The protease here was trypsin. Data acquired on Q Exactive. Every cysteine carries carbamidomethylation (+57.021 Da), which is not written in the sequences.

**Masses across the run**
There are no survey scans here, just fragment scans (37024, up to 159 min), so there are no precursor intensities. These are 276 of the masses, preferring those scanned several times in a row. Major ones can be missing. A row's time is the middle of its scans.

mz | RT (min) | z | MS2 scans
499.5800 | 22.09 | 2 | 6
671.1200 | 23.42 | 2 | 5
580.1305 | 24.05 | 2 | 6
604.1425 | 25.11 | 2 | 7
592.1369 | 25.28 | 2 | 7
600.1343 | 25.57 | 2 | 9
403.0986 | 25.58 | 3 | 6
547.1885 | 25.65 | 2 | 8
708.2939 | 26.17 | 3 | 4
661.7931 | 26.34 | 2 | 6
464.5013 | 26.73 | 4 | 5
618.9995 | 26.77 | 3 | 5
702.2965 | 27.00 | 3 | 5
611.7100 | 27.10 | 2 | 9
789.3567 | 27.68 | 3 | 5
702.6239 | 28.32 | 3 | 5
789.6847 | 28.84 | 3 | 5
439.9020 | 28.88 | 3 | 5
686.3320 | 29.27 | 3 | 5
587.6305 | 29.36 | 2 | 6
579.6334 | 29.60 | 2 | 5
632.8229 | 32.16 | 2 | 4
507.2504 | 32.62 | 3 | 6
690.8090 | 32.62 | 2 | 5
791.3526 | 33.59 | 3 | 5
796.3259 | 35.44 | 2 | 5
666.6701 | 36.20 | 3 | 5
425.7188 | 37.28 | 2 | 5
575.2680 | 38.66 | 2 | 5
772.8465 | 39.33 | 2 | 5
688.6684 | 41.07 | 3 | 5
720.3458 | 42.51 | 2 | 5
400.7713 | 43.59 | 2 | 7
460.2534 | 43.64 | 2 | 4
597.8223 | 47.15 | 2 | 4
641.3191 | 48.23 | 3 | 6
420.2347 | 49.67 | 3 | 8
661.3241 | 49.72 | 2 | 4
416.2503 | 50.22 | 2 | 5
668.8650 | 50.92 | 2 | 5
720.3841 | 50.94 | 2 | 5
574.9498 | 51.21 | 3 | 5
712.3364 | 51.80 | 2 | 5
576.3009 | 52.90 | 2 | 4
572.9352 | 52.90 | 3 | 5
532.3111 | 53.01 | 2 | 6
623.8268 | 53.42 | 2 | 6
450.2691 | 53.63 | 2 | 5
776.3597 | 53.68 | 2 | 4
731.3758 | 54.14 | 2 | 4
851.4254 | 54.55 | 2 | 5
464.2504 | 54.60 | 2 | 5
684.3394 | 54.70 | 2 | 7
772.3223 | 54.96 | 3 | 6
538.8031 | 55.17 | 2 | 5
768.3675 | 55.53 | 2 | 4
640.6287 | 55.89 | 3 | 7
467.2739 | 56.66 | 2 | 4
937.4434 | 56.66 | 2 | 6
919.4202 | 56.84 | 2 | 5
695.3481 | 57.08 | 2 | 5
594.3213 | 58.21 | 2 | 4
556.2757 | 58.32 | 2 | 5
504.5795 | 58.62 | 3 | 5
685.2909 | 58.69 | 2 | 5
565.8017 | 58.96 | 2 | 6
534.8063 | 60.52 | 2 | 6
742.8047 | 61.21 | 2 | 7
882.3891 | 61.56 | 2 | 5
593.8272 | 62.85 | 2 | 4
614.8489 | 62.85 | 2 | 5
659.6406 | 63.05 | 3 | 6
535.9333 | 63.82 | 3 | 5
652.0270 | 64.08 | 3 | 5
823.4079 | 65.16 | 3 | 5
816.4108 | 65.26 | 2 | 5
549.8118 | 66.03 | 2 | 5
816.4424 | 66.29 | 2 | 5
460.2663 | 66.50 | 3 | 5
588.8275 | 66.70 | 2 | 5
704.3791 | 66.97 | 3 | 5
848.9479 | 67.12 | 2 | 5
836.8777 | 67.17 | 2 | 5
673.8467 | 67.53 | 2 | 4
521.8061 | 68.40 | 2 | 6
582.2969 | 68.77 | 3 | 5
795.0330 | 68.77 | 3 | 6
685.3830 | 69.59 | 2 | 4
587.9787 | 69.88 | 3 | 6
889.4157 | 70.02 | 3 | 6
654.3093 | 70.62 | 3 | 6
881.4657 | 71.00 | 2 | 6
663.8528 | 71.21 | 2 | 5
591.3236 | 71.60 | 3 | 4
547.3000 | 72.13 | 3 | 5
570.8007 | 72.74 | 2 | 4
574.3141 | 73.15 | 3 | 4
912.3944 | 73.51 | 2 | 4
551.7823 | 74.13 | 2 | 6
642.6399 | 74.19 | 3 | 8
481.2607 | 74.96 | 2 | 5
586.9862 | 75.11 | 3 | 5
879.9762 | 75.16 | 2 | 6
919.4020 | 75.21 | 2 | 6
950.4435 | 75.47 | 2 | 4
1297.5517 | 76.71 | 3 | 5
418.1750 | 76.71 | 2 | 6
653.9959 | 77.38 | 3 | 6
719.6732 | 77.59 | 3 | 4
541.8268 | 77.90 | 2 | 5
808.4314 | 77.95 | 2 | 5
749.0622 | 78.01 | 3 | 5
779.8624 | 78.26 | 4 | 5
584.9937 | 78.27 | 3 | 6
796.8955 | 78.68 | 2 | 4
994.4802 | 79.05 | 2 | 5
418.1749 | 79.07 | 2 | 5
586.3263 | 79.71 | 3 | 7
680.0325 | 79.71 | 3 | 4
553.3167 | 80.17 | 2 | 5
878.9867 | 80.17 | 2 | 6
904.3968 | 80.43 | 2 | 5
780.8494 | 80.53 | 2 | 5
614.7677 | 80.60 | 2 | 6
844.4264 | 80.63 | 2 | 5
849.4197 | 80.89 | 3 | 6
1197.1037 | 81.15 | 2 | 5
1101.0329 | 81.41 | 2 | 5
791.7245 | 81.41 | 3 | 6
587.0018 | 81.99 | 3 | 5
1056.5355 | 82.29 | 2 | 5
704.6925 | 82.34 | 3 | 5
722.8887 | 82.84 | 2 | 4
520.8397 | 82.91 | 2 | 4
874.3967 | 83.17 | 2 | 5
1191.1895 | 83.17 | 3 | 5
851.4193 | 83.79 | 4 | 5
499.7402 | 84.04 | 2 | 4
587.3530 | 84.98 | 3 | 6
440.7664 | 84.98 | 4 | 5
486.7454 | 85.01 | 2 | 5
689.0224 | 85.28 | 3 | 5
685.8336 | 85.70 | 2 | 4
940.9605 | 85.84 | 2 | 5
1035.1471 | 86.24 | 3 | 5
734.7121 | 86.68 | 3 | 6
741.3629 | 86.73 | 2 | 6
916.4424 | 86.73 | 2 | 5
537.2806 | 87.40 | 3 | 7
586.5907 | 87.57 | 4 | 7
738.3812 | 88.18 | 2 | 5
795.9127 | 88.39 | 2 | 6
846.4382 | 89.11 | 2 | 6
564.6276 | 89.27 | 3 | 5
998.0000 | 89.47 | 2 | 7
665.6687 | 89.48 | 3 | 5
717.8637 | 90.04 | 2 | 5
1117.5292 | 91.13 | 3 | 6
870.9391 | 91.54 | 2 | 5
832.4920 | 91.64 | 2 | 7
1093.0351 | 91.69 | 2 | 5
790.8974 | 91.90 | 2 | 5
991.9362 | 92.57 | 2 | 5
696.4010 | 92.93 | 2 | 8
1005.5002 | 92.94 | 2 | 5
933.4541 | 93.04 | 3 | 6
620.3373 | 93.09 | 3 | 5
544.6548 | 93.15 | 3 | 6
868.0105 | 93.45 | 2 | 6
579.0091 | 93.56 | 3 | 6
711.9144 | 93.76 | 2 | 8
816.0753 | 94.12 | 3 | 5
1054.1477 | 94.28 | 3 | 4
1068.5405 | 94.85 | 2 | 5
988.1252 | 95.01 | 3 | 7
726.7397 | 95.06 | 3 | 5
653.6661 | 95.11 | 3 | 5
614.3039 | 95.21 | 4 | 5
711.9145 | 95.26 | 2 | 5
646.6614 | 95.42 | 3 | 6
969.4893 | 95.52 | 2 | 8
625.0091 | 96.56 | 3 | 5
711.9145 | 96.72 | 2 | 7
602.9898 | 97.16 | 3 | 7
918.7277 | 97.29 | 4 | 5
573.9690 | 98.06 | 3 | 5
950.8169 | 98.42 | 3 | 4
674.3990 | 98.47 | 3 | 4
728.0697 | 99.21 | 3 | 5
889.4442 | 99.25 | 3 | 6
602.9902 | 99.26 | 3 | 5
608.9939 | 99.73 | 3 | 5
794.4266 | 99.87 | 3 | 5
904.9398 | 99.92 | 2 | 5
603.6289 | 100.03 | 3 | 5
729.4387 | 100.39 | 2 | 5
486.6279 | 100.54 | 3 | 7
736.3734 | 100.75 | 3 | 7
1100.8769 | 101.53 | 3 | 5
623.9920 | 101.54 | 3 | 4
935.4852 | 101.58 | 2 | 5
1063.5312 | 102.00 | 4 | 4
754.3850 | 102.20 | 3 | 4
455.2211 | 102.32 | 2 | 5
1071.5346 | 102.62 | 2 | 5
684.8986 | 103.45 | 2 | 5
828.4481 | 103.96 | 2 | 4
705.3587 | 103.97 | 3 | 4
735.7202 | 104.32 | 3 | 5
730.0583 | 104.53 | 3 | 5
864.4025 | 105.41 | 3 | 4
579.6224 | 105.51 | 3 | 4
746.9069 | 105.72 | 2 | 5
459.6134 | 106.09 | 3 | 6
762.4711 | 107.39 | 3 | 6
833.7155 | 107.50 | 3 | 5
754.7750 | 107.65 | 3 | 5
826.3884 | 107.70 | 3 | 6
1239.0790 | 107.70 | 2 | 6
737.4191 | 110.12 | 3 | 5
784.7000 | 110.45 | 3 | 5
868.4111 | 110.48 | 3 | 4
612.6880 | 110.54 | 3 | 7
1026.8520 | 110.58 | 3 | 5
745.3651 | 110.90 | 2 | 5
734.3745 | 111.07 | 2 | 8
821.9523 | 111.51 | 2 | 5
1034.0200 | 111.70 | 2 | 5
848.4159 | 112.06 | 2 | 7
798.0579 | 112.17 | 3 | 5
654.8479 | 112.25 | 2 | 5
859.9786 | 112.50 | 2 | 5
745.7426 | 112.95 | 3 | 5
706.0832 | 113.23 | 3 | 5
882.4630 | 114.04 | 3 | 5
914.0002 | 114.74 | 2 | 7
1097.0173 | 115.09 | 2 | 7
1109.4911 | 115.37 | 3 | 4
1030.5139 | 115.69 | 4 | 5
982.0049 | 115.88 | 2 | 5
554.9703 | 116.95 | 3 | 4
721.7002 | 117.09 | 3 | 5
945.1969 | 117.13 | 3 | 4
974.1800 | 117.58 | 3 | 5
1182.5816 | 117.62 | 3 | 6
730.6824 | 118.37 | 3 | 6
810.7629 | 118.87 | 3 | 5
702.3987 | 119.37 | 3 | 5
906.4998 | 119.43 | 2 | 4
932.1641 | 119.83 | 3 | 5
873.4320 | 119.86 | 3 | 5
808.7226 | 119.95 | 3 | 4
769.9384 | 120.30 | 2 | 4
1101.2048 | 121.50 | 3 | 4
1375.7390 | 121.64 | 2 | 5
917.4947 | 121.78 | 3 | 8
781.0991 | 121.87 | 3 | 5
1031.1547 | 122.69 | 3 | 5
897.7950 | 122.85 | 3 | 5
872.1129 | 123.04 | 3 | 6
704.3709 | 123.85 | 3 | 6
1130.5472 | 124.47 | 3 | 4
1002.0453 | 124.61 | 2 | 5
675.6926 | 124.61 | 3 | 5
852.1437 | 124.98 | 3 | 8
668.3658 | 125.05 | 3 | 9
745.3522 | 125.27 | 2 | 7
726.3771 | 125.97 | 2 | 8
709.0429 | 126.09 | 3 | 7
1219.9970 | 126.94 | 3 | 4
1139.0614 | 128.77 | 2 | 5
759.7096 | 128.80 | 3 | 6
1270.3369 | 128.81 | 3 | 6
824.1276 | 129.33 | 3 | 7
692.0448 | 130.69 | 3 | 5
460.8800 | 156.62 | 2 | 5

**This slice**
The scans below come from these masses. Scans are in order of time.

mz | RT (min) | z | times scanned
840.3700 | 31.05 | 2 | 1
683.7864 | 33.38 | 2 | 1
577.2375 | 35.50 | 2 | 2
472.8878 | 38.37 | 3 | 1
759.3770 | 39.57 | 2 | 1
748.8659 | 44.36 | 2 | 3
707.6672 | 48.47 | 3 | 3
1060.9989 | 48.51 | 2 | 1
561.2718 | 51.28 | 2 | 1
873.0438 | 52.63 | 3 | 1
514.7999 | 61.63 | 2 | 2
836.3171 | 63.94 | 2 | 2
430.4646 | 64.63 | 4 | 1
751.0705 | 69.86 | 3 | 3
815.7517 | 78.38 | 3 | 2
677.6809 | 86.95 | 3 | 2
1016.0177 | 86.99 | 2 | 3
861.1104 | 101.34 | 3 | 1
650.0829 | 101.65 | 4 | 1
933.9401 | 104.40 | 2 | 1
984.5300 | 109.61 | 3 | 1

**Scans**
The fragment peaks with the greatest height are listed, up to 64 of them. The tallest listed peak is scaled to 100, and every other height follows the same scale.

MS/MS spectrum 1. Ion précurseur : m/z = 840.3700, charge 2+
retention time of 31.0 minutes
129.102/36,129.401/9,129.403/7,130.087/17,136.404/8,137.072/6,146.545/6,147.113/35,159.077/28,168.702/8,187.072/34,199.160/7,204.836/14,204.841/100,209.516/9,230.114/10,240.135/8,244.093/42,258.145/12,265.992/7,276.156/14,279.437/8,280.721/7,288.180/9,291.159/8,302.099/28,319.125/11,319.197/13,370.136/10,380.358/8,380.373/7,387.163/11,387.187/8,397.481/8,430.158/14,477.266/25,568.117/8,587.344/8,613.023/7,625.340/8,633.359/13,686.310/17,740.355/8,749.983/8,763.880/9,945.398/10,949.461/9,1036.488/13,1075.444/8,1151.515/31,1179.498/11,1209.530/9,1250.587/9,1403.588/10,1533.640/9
Peak assignments: y_1 = 147.113; y_3 = 319.197; y_5 = 477.266; y_7 = 633.359; y_10 = 949.461; y_11 = 1036.488; y_12 = 1151.515; y_13 = 1250.587; b_2 = 187.072; b_3 = 302.099; b_4 = 430.158; b_16 = 1533.640; y_1-H2O = 129.102; y_1-NH3 = 130.087; a_2 = 159.077; internal GTA = 230.114; internal VGT-H2O = 240.135; internal VGT = 258.145
Leading candidate: DADQVDSSNN[Deamidated]GVGTATK [90%]; or DADQVDSSN[Deamidated]NGVGTATK [10%]
The site of the modification is ambiguous.

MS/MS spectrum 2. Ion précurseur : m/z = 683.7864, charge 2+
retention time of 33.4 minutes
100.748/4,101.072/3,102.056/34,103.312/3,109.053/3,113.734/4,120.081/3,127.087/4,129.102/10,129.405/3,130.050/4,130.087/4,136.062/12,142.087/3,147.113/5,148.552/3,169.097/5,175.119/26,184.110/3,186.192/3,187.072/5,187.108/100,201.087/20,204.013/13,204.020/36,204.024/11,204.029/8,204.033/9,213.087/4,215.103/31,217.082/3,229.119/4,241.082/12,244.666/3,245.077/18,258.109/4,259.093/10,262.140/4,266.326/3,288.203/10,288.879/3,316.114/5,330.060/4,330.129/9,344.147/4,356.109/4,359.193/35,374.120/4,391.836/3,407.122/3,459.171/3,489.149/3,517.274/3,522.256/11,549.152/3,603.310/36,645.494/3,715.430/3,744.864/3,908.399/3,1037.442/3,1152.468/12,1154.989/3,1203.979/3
Peak assignments: y_1 = 147.113; y_2 = 262.140; y_3 = 359.193; y_4 = 522.256; y_7 = 908.399; y_8 = 1037.442; y_9 = 1152.468; b_2 = 215.103; b_3 = 330.129; b_4 = 459.171; y_1-H2O = 129.102; y_1-NH3 = 130.087; a_2 = 187.108; internal VDE = 344.147; internal DEE-H2O = 356.109; internal DEE = 374.120; immonium Q = 101.072; immonium E = 102.056
Leading candidate: DVDEEQEYPDK [99%]

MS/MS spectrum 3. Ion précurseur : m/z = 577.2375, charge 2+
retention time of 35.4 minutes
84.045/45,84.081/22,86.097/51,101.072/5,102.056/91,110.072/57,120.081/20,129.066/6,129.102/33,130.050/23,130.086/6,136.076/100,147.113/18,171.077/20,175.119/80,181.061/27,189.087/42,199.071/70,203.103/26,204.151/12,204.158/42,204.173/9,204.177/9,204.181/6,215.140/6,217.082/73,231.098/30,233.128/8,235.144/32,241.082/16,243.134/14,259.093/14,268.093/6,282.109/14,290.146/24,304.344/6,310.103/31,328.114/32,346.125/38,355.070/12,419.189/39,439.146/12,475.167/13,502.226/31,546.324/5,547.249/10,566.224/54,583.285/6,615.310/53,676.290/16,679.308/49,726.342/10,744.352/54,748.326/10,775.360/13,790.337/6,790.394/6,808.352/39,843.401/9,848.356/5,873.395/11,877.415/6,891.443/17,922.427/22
Peak assignments: y_1 = 175.119; y_2 = 290.146; y_3 = 419.189; y_4 = 566.224; y_5 = 679.308; y_6 = 808.352; b_1 = 130.050; b_2 = 217.082; b_3 = 346.125; b_4 = 475.167; y_4-CH4SO = 502.226; y_5-CH4SO = 615.310; y_6-CH4SO = 744.352; y_6-H2O = 790.337; y_7-CH4SO = 873.395; b_2-H2O = 199.071; b_3-H2O = 328.114; a_1 = 102.056; a_2 = 189.087; internal EI-CO = 215.140; internal EE-CO = 231.098; internal EE-H2O = 241.082; internal EI = 243.134; internal EE = 259.093; immonium E-H2O = 84.045; immonium L/I = 86.097
Leading candidate: [Acetyl]-SSEEIM[Oxidation]EDR [99%]

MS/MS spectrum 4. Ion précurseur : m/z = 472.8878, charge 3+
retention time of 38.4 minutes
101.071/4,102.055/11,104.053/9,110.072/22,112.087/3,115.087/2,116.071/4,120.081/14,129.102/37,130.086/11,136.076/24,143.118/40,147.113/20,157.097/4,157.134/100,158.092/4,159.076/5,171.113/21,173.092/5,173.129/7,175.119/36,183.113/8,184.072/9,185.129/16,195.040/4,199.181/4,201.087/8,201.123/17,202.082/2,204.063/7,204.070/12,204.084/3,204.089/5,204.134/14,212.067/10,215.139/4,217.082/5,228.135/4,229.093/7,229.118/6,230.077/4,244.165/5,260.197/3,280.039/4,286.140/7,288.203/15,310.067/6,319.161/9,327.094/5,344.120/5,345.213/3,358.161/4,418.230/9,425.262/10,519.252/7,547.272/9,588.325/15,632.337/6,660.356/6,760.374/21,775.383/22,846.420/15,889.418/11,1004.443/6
Peak assignments: y_1 = 175.119; y_2 = 288.203; y_3 = 425.262; y_4 = 588.325; y_6 = 760.374; y_7 = 889.418; y_8 = 1004.443; b_2 = 185.129; y_1-NH3 = 158.092; a_2 = 157.134; internal NND = 344.120; immonium E = 102.055; immonium H = 110.072; immonium R-NH3 = 112.087; immonium Y = 136.076
Leading candidate: AINNDEGDYHIR [99%]

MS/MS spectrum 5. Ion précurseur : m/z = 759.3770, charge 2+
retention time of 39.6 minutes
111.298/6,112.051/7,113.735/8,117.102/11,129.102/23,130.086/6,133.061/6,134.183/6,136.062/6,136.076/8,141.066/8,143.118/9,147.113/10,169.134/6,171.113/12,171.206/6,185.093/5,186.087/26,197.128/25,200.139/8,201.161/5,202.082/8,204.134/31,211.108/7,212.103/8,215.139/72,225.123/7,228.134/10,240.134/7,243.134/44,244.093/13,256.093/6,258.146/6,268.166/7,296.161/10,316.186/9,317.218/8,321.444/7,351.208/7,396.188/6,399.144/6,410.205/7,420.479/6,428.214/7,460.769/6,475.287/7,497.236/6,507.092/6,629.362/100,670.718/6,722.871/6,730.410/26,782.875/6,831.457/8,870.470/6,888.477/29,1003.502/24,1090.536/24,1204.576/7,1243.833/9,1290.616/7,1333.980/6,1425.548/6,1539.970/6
Peak assignments: y_1 = 147.113; y_2 = 204.134; y_3 = 317.218; y_5 = 475.287; y_7 = 629.362; y_8 = 730.410; y_9 = 831.457; y_10 = 888.477; y_11 = 1003.502; y_12 = 1090.536; y_13 = 1204.576; b_2 = 243.134; b_4 = 428.214; y_1-H2O = 129.102; y_1-NH3 = 130.086; y_10-H2O = 870.470; b_2-H2O = 225.123; b_3-H2O = 296.161; b_4-H2O = 410.205; b_5-H2O = 497.236; a_2 = 215.139; internal LG-CO = 143.118; internal LG = 171.113; internal AN = 186.087; internal NS = 202.082; internal PGG = 212.103
Leading candidate: ELANSDGTTPGGTLGK [99%]

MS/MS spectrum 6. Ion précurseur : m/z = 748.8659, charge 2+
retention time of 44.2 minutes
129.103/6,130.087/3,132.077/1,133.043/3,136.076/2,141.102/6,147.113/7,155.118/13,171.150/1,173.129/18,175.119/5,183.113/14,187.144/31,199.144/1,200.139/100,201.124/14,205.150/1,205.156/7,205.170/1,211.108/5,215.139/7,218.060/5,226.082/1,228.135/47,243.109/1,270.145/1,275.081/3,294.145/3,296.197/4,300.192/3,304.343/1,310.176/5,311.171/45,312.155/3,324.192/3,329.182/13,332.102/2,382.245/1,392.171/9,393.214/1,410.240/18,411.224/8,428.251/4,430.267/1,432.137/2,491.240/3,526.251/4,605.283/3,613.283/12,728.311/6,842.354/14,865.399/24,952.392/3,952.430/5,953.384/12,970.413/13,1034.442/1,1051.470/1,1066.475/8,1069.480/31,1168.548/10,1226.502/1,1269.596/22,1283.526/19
Peak assignments: y_1 = 147.113; y_2 = 310.176; y_3 = 411.224; y_4 = 526.251; y_5 = 613.283; y_6 = 728.311; y_7 = 842.354; y_8 = 970.413; y_9 = 1069.480; y_10 = 1168.548; y_11 = 1269.596; b_2 = 228.135; b_3 = 329.182; b_4 = 428.251; y_1-H2O = 129.103; y_1-NH3 = 130.087; y_3-H2O = 393.214; y_8-NH3 = 953.384; y_9-H2O = 1051.470; b_2-NH3 = 211.108; b_3-H2O = 311.171; b_3-NH3 = 312.155; b_4-H2O = 410.240; a_2 = 200.139; internal VV-CO = 171.150; internal TV-CO = 173.129; internal TV-H2O = 183.113; internal IT-CO = 187.144; internal VV = 199.144; internal TV = 201.124; internal IT = 215.139; internal QN = 243.109; internal TVV = 300.192; internal NDSD = 432.137; immonium Y = 136.076
Leading candidate: NITVVQNDSDTYK [99%]

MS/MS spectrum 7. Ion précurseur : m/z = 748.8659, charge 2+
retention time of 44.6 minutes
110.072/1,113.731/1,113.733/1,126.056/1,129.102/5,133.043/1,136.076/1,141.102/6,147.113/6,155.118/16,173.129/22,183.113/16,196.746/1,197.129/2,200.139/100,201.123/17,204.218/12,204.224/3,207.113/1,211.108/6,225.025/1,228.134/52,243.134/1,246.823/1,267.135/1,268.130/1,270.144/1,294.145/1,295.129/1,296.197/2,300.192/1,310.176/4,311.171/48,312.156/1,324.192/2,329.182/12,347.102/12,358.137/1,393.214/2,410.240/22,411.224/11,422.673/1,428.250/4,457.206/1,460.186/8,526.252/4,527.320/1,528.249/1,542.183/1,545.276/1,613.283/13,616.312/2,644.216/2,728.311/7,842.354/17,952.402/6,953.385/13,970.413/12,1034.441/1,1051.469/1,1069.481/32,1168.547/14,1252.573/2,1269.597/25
The same precursor as scan 6 and at about the same time. Shared peaks include that scan's y_4, y_5, y_6, y_7, y_8, y_9, y_10 and y_11.
Peak assignments: y_1 = 147.113; y_2 = 310.176; y_3 = 411.224; y_4 = 526.252; y_5 = 613.283; y_6 = 728.311; y_7 = 842.354; y_8 = 970.413; y_9 = 1069.481; y_10 = 1168.547; y_11 = 1269.597; b_2 = 228.134; b_3 = 329.182; b_4 = 428.250; b_5 = 527.320; y_1-H2O = 129.102; y_3-H2O = 393.214; y_8-H2O = 952.402; y_8-NH3 = 953.385; y_9-H2O = 1051.469; y_11-NH3 = 1252.573; b_2-NH3 = 211.108; b_3-H2O = 311.171; b_3-NH3 = 312.156; b_4-H2O = 410.240; a_2 = 200.139; internal TV-CO = 173.129; internal TV-H2O = 183.113; internal TV = 201.123; internal TVV = 300.192; internal QND = 358.137; internal VQND = 457.206; immonium Y = 136.076
Leading candidate: NITVVQNDSDTYK [99%]

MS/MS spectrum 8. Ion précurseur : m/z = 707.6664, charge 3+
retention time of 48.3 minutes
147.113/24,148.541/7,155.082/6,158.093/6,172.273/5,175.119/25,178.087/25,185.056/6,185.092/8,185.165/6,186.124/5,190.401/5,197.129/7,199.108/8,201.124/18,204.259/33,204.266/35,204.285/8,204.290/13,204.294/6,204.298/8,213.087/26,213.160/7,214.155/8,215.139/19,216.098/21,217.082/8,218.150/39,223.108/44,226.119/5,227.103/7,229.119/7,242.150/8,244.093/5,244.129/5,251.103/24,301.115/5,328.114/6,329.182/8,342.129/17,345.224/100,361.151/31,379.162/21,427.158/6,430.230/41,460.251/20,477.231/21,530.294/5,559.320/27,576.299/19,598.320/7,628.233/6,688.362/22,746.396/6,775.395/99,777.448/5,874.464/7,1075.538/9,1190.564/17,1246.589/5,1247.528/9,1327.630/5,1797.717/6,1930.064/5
Peak assignments: y_1 = 175.119; y_3 = 345.224; y_4 = 460.251; y_5 = 559.320; y_6 = 688.362; y_7 = 775.395; y_8 = 874.464; y_10 = 1075.538; y_11 = 1190.564; y_12 = 1327.630; b_2 = 251.103; b_3 = 379.162; b_11 = 1247.528; y_1-NH3 = 158.093; b_3-H2O = 361.151; a_2 = 223.108; internal EV-CO = 201.124; internal QL-CO = 214.155; internal SQ = 216.098; internal SE = 217.082; internal EV = 229.119; internal QL = 242.150; internal SQL = 329.182; internal SSHD = 427.158
Leading candidate: YSQLQSSHDSNVSEVDGLR [99%]

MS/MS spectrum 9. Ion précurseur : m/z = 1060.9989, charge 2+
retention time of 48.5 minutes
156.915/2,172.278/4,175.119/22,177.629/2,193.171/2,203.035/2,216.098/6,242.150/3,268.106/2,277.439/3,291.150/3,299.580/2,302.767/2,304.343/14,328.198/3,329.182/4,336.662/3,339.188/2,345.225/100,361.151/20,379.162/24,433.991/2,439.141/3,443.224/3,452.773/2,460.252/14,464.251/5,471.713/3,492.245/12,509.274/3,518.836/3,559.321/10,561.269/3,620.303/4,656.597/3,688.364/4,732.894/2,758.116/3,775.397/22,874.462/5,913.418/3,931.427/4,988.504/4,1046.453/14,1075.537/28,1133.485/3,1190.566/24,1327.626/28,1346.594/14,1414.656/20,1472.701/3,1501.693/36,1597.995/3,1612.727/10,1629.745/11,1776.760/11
The same neutral mass as scan 8, at another charge and at about the same time. Shared peaks include scan 8's y_4, y_5, y_6, y_7, y_8, y_10, y_11 and y_12.
Peak assignments: y_1 = 175.119; y_3 = 345.225; y_4 = 460.252; y_5 = 559.321; y_6 = 688.364; y_7 = 775.397; y_8 = 874.462; y_9 = 988.504; y_10 = 1075.537; y_11 = 1190.566; y_12 = 1327.626; y_13 = 1414.656; y_14 = 1501.693; y_15 = 1629.745; b_3 = 379.162; b_4 = 492.245; b_5 = 620.303; b_8 = 931.427; b_9 = 1046.453; b_10 = 1133.485; b_12 = 1346.594; b_16 = 1776.760; y_3-NH3 = 328.198; y_4-NH3 = 443.224; y_15-NH3 = 1612.727; b_3-H2O = 361.151; b_8-H2O = 913.418; a_4 = 464.251; internal SQ = 216.098; internal QL = 242.150; internal SQL = 329.182
Leading candidate: YSQLQSSHDSNVSEVDGLR [99%]

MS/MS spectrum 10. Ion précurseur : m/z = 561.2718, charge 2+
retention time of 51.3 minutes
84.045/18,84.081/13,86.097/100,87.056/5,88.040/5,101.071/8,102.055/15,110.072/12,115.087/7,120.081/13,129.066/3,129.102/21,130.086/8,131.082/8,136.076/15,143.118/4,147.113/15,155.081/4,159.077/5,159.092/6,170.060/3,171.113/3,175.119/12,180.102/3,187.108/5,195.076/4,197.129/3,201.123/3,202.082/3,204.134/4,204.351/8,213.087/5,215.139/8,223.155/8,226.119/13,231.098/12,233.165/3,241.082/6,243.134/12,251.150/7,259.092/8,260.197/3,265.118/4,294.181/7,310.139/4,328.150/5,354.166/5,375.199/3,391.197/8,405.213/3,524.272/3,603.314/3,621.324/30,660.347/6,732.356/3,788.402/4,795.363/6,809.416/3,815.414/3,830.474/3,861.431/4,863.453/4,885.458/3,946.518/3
Peak assignments: y_1 = 147.113; y_2 = 294.181; y_4 = 524.272; y_5 = 621.324; y_7 = 863.453; b_2 = 259.092; y_1-H2O = 129.102; y_1-NH3 = 130.086; y_3-H2O = 405.213; y_5-H2O = 603.314; y_6-H2O = 732.356; b_2-H2O = 241.082; b_3-H2O = 354.166; a_1 = 102.055; a_2 = 231.098; internal EL-CO = 215.139; internal EL = 243.134; internal EPT-H2O = 310.139; internal EPT = 328.150; immonium E-H2O = 84.045; immonium K-NH3 = 84.081; immonium L/I = 86.097; immonium F = 120.081
Leading candidate: EELEPTEFK [90%]

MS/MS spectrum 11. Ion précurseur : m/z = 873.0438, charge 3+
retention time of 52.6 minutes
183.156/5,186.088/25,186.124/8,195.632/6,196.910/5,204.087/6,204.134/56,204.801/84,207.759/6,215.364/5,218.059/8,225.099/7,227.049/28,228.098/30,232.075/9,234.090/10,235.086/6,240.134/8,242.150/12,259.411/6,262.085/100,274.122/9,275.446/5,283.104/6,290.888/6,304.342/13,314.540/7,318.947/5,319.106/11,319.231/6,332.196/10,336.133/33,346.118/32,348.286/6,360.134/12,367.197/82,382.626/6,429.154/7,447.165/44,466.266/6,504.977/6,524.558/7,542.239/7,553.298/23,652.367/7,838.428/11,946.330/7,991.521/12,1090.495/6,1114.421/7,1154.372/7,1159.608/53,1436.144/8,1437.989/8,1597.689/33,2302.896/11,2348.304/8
Peak assignments: y_2 = 204.134; y_3 = 367.197; y_4 = 466.266; y_5 = 553.298; y_6 = 652.367; y_8 = 838.428; y_14 = 1597.689; b_2 = 262.085; b_3 = 319.106; b_4 = 447.165; y_2-H2O = 186.124; b_4-H2O = 429.154; b_5-H2O = 542.239; a_2 = 234.090; internal GQ = 186.088; internal CG = 218.059; internal SH = 225.099; internal CA = 232.075; internal QI = 242.150; internal IC = 274.122; internal CGQ = 346.118; internal CAQ = 360.134
Leading candidate: TCGQICAQTPYSHCDGEVSVYGK [90%]

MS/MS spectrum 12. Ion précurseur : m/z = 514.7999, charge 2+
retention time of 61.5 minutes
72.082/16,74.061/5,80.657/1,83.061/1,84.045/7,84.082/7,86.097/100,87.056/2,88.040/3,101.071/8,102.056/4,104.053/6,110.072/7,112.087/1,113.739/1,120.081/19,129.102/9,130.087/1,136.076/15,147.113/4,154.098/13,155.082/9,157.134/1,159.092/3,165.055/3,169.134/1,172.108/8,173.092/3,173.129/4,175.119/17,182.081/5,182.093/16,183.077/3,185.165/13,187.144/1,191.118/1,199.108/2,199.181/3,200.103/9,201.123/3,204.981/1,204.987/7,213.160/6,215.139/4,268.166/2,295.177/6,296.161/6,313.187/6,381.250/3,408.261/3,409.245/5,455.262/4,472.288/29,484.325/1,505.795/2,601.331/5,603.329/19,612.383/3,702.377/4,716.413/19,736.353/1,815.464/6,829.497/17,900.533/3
Peak assignments: y_1 = 175.119; y_4 = 472.288; y_5 = 603.329; y_6 = 716.413; y_7 = 829.497; y_8 = 900.533; b_2 = 200.103; b_3 = 313.187; y_4-NH3 = 455.262; b_2-H2O = 182.093; b_2-NH3 = 183.077; b_3-H2O = 295.177; b_3-NH3 = 296.161; b_4-H2O = 408.261; b_4-NH3 = 409.245; a_1 = 101.071; a_2 = 172.108; p-H2O^2+ = 505.795; internal TV-CO = 173.129; internal PT = 199.108; internal TV = 201.123; immonium V = 72.082; immonium T = 74.061; immonium Q-NH3 = 84.045; immonium L/I = 86.097; immonium M = 104.053; immonium R-NH3 = 112.087
Leading candidate: QALLMPTVR [95%]

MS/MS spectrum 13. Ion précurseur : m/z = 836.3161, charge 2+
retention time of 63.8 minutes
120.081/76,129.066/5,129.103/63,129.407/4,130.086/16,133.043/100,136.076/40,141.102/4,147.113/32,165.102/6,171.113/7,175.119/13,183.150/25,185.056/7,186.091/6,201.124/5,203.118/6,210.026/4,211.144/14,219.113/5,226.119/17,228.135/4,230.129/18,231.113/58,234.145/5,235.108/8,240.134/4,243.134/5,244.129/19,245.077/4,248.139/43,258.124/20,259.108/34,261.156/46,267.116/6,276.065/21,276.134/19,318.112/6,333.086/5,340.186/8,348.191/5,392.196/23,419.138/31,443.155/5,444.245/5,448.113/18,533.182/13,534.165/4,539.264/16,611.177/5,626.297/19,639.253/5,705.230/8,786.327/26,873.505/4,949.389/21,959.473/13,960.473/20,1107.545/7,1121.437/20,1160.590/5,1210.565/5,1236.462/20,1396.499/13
Peak assignments: y_1 = 147.113; y_2 = 261.156; y_3 = 392.196; y_4 = 539.264; y_5 = 626.297; y_6 = 786.327; y_7 = 949.389; y_9 = 1121.437; y_10 = 1236.462; y_11 = 1396.499; b_2 = 276.134; y_1-H2O = 129.103; y_1-NH3 = 130.086; y_2-NH3 = 244.129; b_2-H2O = 258.124; b_2-NH3 = 259.108; b_3-NH3 = 419.138; b_4-H2O = 533.182; b_4-NH3 = 534.165; b_6-H2O = 705.230; a_2 = 248.139; internal SF = 235.108; internal CD = 276.065; internal CDG = 333.086; internal CDGD = 448.113; immonium F = 120.081; immonium C(cam) = 133.043; immonium Y = 136.076
Leading candidate: QFCDGDYCSFMNK [99%]

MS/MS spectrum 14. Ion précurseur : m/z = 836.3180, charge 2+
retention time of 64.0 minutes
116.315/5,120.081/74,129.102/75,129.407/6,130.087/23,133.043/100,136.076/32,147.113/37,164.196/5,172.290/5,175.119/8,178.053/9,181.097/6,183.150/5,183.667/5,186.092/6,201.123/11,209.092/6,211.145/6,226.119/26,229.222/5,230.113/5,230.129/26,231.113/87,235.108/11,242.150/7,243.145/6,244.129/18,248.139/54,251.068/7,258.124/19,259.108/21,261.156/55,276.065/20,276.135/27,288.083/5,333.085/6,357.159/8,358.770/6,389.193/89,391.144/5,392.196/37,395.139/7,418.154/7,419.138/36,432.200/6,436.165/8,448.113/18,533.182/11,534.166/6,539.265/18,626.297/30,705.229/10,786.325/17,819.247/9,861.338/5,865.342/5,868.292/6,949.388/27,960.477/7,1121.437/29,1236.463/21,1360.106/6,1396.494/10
Same precursor as scan 13 and at about the same time. Shared peaks include scan 13's y_3, y_4, y_5, y_6, y_7, y_9, y_10 and y_11.
Peak assignments: y_1 = 147.113; y_2 = 261.156; y_3 = 392.196; y_4 = 539.265; y_5 = 626.297; y_6 = 786.325; y_7 = 949.388; y_9 = 1121.437; y_10 = 1236.463; y_11 = 1396.494; b_2 = 276.135; b_3 = 436.165; y_1-H2O = 129.102; y_1-NH3 = 130.087; y_2-H2O = 243.145; y_2-NH3 = 244.129; b_2-H2O = 258.124; b_2-NH3 = 259.108; b_3-H2O = 418.154; b_3-NH3 = 419.138; b_4-H2O = 533.182; b_4-NH3 = 534.166; b_6-H2O = 705.229; b_7-H2O = 868.292; a_2 = 248.139; internal SF = 235.108; internal CD = 276.065; internal DGD = 288.083; internal CDG = 333.085; internal CSF = 395.139; internal CDGD = 448.113; immonium F = 120.081; immonium C(cam) = 133.043; immonium Y = 136.076
Leading candidate: QFCDGDYCSFMNK [99%]

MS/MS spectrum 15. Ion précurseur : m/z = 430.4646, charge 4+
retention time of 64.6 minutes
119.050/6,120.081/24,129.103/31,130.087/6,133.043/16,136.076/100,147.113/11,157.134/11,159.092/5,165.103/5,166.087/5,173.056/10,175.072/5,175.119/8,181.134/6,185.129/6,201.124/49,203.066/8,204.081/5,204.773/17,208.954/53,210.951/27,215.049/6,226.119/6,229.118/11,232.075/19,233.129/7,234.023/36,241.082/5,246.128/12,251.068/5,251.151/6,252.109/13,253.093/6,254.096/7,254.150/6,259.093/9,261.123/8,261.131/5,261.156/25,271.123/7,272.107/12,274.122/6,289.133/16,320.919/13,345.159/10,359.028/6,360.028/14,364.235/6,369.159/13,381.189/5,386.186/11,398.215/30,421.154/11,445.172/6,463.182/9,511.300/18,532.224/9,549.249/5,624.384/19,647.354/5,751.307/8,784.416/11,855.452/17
Peak assignments: y_1 = 147.113; y_2 = 261.156; y_3 = 398.215; y_4 = 511.300; y_5 = 624.384; y_6 = 784.416; y_7 = 855.452; b_2 = 289.133; b_3 = 386.186; b_4 = 549.249; b_6 = 751.307; y_1-H2O = 129.103; y_1-NH3 = 130.087; y_3-NH3 = 381.189; b_2-H2O = 271.123; b_2-NH3 = 272.107; b_3-NH3 = 369.159; b_4-NH3 = 532.224; internal IAC = 345.159; internal LLH = 364.235; internal CPY = 421.154; internal PYSD = 463.182; immonium C(cam) = 133.043; immonium Y = 136.076
Leading candidate: KCPYSDIACLLHNK [99%]

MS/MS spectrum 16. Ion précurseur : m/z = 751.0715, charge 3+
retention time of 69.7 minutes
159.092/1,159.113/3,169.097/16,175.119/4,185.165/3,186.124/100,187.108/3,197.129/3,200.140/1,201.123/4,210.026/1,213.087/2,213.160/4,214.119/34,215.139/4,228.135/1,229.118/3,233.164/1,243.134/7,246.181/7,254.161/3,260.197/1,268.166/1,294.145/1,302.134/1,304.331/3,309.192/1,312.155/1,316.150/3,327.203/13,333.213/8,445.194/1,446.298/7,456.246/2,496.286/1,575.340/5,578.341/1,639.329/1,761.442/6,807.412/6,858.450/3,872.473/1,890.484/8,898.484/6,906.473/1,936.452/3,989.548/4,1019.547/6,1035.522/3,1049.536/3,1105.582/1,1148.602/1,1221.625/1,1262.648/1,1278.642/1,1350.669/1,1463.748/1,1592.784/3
Peak assignments: y_2 = 246.181; y_3 = 333.213; y_4 = 446.298; y_5 = 575.340; y_7 = 761.442; y_8 = 890.484; y_9 = 989.548; y_16^2+ = 898.484; y_18^2+ = 1019.547; b_2 = 214.119; b_3 = 327.203; b_4 = 456.246; b_11 = 1262.648; y_4-NH3^2+ = 215.139; y_8-H2O = 872.473; b_3-H2O = 309.192; a_2 = 186.124; internal SV-CO = 159.113; internal SV-H2O = 169.097; internal VL-CO = 185.165; internal SV = 187.108; internal PV = 197.129; internal VQ-CO = 200.140; internal LS = 201.123; internal VL = 213.160; internal VQ = 228.135; internal VE = 229.118; internal LE = 243.134; internal PR = 254.161; internal VES = 316.150; internal ESVE = 445.194; internal LEPR = 496.286; internal PRPVQ = 578.341
Leading candidate: NVLEPRPVQNDVESVELSVK [99%]

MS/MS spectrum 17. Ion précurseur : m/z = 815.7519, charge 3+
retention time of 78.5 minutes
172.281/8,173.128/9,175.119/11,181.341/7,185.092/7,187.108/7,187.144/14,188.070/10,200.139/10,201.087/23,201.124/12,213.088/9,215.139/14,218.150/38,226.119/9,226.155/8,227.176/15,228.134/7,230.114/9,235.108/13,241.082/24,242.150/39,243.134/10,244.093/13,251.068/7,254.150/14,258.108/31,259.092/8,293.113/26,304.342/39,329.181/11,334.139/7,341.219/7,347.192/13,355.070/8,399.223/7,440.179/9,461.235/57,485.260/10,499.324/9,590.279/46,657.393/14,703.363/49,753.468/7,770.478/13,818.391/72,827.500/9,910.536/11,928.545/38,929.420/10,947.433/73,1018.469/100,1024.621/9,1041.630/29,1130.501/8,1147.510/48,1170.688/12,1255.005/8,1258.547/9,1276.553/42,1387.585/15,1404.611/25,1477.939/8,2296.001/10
Peak assignments: y_2 = 218.150; y_3 = 347.192; y_4 = 461.235; y_5 = 590.279; y_6 = 703.363; y_7 = 818.391; y_8 = 947.433; y_9 = 1018.469; y_10 = 1147.510; y_11 = 1276.553; y_12 = 1404.611; b_4 = 499.324; b_6 = 657.393; b_7 = 770.478; b_8 = 827.500; b_9 = 928.545; b_10 = 1041.630; y_2-H2O = 200.139; y_2-NH3 = 201.124; y_3-H2O = 329.181; y_8-H2O = 929.420; y_11-H2O = 1258.547; y_12-NH3 = 1387.585; b_9-H2O = 910.536; internal TI-CO = 187.144; internal EA = 201.087; internal TI = 215.139; internal QE-CO = 230.114; internal EE-H2O = 241.082; internal LQ = 242.150; internal LE = 243.134; internal EN = 244.093; internal QE = 258.108; internal EE = 259.092
Leading candidate: KKLEGTIGTLQEEAEDLENEAK [99%]

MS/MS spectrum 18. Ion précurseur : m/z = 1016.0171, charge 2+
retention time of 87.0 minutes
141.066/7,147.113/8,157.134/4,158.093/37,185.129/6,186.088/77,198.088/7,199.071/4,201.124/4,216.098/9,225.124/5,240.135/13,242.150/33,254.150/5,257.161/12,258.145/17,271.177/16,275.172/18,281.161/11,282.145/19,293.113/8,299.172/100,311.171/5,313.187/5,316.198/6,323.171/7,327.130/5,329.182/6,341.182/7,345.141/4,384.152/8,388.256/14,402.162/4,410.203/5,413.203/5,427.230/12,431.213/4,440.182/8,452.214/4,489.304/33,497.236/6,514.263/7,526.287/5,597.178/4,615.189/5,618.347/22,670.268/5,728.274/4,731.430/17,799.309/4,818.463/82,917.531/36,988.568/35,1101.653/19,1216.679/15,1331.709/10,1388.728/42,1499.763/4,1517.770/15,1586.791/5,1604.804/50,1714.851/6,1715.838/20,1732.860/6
Peak assignments: y_1 = 147.113; y_2 = 275.172; y_3 = 388.256; y_4 = 489.304; y_5 = 618.347; y_6 = 731.430; y_7 = 818.463; y_8 = 917.531; y_9 = 988.568; y_10 = 1101.653; y_11 = 1216.679; y_12 = 1331.709; y_13 = 1388.728; y_14 = 1517.770; y_15 = 1604.804; y_16 = 1732.860; b_2 = 186.088; b_3 = 299.172; b_4 = 427.230; b_5 = 514.263; y_2-H2O = 257.161; y_2-NH3 = 258.145; y_14-H2O = 1499.763; y_15-H2O = 1586.791; y_16-H2O = 1714.851; y_16-NH3 = 1715.838; b_3-H2O = 281.161; b_3-NH3 = 282.145; b_4-NH3 = 410.203; b_5-NH3 = 497.236; a_2 = 158.093; a_3 = 271.177; internal AL-CO = 157.134; internal AL = 185.129; internal QS-H2O = 198.088; internal SL = 201.124; internal QS = 216.098; internal LQ = 242.150; internal LQS-H2O = 311.171; internal ALQ = 313.187; internal QSE-H2O = 327.130; internal LQS = 329.182; internal QSE = 345.141; internal QSEG = 402.162; internal SLET = 431.213
Leading candidate: NALQSEGDDLAVSLETLQK [99%]

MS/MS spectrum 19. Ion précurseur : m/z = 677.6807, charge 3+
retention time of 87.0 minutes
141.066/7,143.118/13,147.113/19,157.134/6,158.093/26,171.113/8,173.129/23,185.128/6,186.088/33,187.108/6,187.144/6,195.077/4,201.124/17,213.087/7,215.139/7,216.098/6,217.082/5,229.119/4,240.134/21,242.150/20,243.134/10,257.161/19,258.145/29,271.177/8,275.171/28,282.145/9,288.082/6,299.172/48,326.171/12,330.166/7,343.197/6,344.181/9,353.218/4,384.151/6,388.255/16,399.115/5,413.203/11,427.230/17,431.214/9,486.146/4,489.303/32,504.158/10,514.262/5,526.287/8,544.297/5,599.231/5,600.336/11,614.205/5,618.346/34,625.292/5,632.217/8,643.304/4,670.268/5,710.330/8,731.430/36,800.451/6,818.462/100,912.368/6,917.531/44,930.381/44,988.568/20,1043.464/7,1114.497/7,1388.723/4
Same neutral mass as scan 18, in a different charge state and at about the same time. The peaks in common include that scan's y_3, y_4, y_5, y_6, y_7, y_8, y_9 and y_13.
Peak assignments: y_1 = 147.113; y_2 = 275.171; y_3 = 388.255; y_4 = 489.303; y_5 = 618.346; y_6 = 731.430; y_7 = 818.462; y_8 = 917.531; y_9 = 988.568; y_13 = 1388.723; b_2 = 186.088; b_3 = 299.172; b_4 = 427.230; b_5 = 514.262; b_6 = 643.304; b_9 = 930.381; b_10 = 1043.464; b_11 = 1114.497; y_2-H2O = 257.161; y_2-NH3 = 258.145; y_5-H2O = 600.336; y_7-H2O = 800.451; b_3-NH3 = 282.145; b_6-H2O = 625.292; b_9-H2O = 912.368; a_2 = 158.093; a_3 = 271.177; internal AV-CO = 143.118; internal AL-CO = 157.134; internal AV = 171.113; internal SL-CO = 173.129; internal AL = 185.128; internal VS = 187.108; internal TL-CO = 187.144; internal SL = 201.124; internal TL = 215.139; internal QS = 216.098; internal SE = 217.082; internal DL = 229.119; internal LQ = 242.150; internal LE = 243.134; internal GDD = 288.082; internal LET-H2O = 326.171; internal SLE = 330.166; internal TLQ = 343.197; internal LET = 344.181; internal SLET = 431.214
Leading candidate: NALQSEGDDLAVSLETLQK [99%]

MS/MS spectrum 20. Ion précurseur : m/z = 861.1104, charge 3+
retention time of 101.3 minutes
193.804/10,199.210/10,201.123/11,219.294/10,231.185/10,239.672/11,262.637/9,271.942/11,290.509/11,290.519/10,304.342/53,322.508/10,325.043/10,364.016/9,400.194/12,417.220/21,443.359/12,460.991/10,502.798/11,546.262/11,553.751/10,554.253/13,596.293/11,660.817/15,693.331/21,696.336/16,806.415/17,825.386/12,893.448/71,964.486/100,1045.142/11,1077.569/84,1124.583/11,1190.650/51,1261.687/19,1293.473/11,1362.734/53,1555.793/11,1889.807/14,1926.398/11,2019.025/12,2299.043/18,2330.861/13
Peak assignments: y_3 = 417.220; y_4 = 546.262; y_5 = 693.331; y_6 = 806.415; y_7 = 893.448; y_8 = 964.486; y_9 = 1077.569; y_10 = 1190.650; y_11 = 1261.687; y_12 = 1362.734; b_8 = 825.386; b_11^2+ = 553.751; b_13^2+ = 660.817; b_14^2+ = 696.336; y_3-NH3 = 400.194; b_20-NH3 = 2019.025; internal SI = 201.123; b_11^2+ M+1 = 554.253
Leading candidate: GADVNRPDSHGITALLASIFENQR [99%]

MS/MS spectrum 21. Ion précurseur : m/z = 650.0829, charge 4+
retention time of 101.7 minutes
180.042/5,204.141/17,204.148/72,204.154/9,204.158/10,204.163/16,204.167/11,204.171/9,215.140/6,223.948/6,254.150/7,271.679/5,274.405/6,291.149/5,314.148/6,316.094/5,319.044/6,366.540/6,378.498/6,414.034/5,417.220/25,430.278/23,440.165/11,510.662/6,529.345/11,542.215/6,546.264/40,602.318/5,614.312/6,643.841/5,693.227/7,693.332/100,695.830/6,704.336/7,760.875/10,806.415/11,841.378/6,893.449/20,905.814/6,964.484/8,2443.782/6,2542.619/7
Peak assignments: y_3 = 417.220; y_4 = 546.264; y_5 = 693.332; y_6 = 806.415; y_7 = 893.449; y_8 = 964.484; b_8 = 841.378; b_14^2+ = 704.336; b_15^2+ = 760.875; internal IT = 215.140
Leading candidate: GADVNRP[Oxidation]DSHGITALLASIFENQR [35%]

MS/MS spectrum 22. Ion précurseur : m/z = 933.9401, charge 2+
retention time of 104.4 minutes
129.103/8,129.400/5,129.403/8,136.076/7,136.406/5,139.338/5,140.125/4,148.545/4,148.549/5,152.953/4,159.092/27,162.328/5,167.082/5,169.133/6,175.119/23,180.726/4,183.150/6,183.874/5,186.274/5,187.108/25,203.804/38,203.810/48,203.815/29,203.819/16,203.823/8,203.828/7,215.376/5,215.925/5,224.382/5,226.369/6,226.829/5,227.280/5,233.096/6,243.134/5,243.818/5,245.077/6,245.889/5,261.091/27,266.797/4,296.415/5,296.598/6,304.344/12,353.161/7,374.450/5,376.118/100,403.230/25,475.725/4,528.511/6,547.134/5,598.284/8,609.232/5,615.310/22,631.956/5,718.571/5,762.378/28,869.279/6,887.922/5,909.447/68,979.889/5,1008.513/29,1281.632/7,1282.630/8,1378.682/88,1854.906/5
Peak assignments: y_1 = 175.119; y_3 = 403.230; y_5 = 615.310; y_6 = 762.378; y_7 = 909.447; y_8 = 1008.513; y_10 = 1281.632; y_11 = 1378.682; b_2 = 261.091; b_3 = 376.118; y_5-NH3 = 598.284; a_2 = 233.096; internal ED = 245.077; immonium W = 159.092; y_10 M+1 = 1282.630
Leading candidate: MEDLPSWVFFPDVER [99%]

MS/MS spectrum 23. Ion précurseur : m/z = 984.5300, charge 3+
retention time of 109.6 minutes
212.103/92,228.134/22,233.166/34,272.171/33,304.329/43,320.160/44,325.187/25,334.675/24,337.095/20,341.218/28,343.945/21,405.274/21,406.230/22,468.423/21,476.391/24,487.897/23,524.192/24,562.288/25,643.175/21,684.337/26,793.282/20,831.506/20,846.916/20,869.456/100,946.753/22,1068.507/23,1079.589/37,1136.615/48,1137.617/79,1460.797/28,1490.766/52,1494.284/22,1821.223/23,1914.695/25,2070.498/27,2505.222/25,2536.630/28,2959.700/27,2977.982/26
Peak assignments: y_2 = 272.171; y_9 = 869.456; y_11 = 1079.589; y_12 = 1136.615; y_15 = 1460.797; b_3 = 320.160; b_5 = 562.288; b_13 = 1490.766; internal LPN = 325.187; y_12 M+1 = 1137.617
Leading candidate: GYVLEVFDAHFVLPNLGPIGANGLANPR picked at isotope +1 [90%]

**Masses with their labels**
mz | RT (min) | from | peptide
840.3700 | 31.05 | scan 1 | DADQVDSSNN[Deamidated]GVGTATK (site uncertain)
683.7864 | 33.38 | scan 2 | DVDEEQEYPDK
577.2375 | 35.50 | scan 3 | [Acetyl]-SSEEIM[Oxidation]EDR
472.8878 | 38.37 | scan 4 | AINNDEGDYHIR
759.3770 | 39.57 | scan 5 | ELANSDGTTPGGTLGK
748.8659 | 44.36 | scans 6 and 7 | NITVVQNDSDTYK
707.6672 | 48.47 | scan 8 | YSQLQSSHDSNVSEVDGLR
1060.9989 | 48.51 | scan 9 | YSQLQSSHDSNVSEVDGLR
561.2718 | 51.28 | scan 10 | EELEPTEFK
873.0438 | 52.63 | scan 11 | TCGQICAQTPYSHCDGEVSVYGK
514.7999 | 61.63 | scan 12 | QALLMPTVR
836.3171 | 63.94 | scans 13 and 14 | QFCDGDYCSFMNK
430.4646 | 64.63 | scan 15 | KCPYSDIACLLHNK
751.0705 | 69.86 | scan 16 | NVLEPRPVQNDVESVELSVK
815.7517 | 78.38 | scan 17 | KKLEGTIGTLQEEAEDLENEAK
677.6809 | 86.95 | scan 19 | NALQSEGDDLAVSLETLQK
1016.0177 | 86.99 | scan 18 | NALQSEGDDLAVSLETLQK
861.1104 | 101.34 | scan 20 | GADVNRPDSHGITALLASIFENQR
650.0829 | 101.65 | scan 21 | GADVNRP[Oxidation]DSHGITALLASIFENQR (only a guess)
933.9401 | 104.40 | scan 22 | MEDLPSWVFFPDVER
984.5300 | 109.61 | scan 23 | GYVLEVFDAHFVLPNLGPIGANGLANPR picked at isotope +1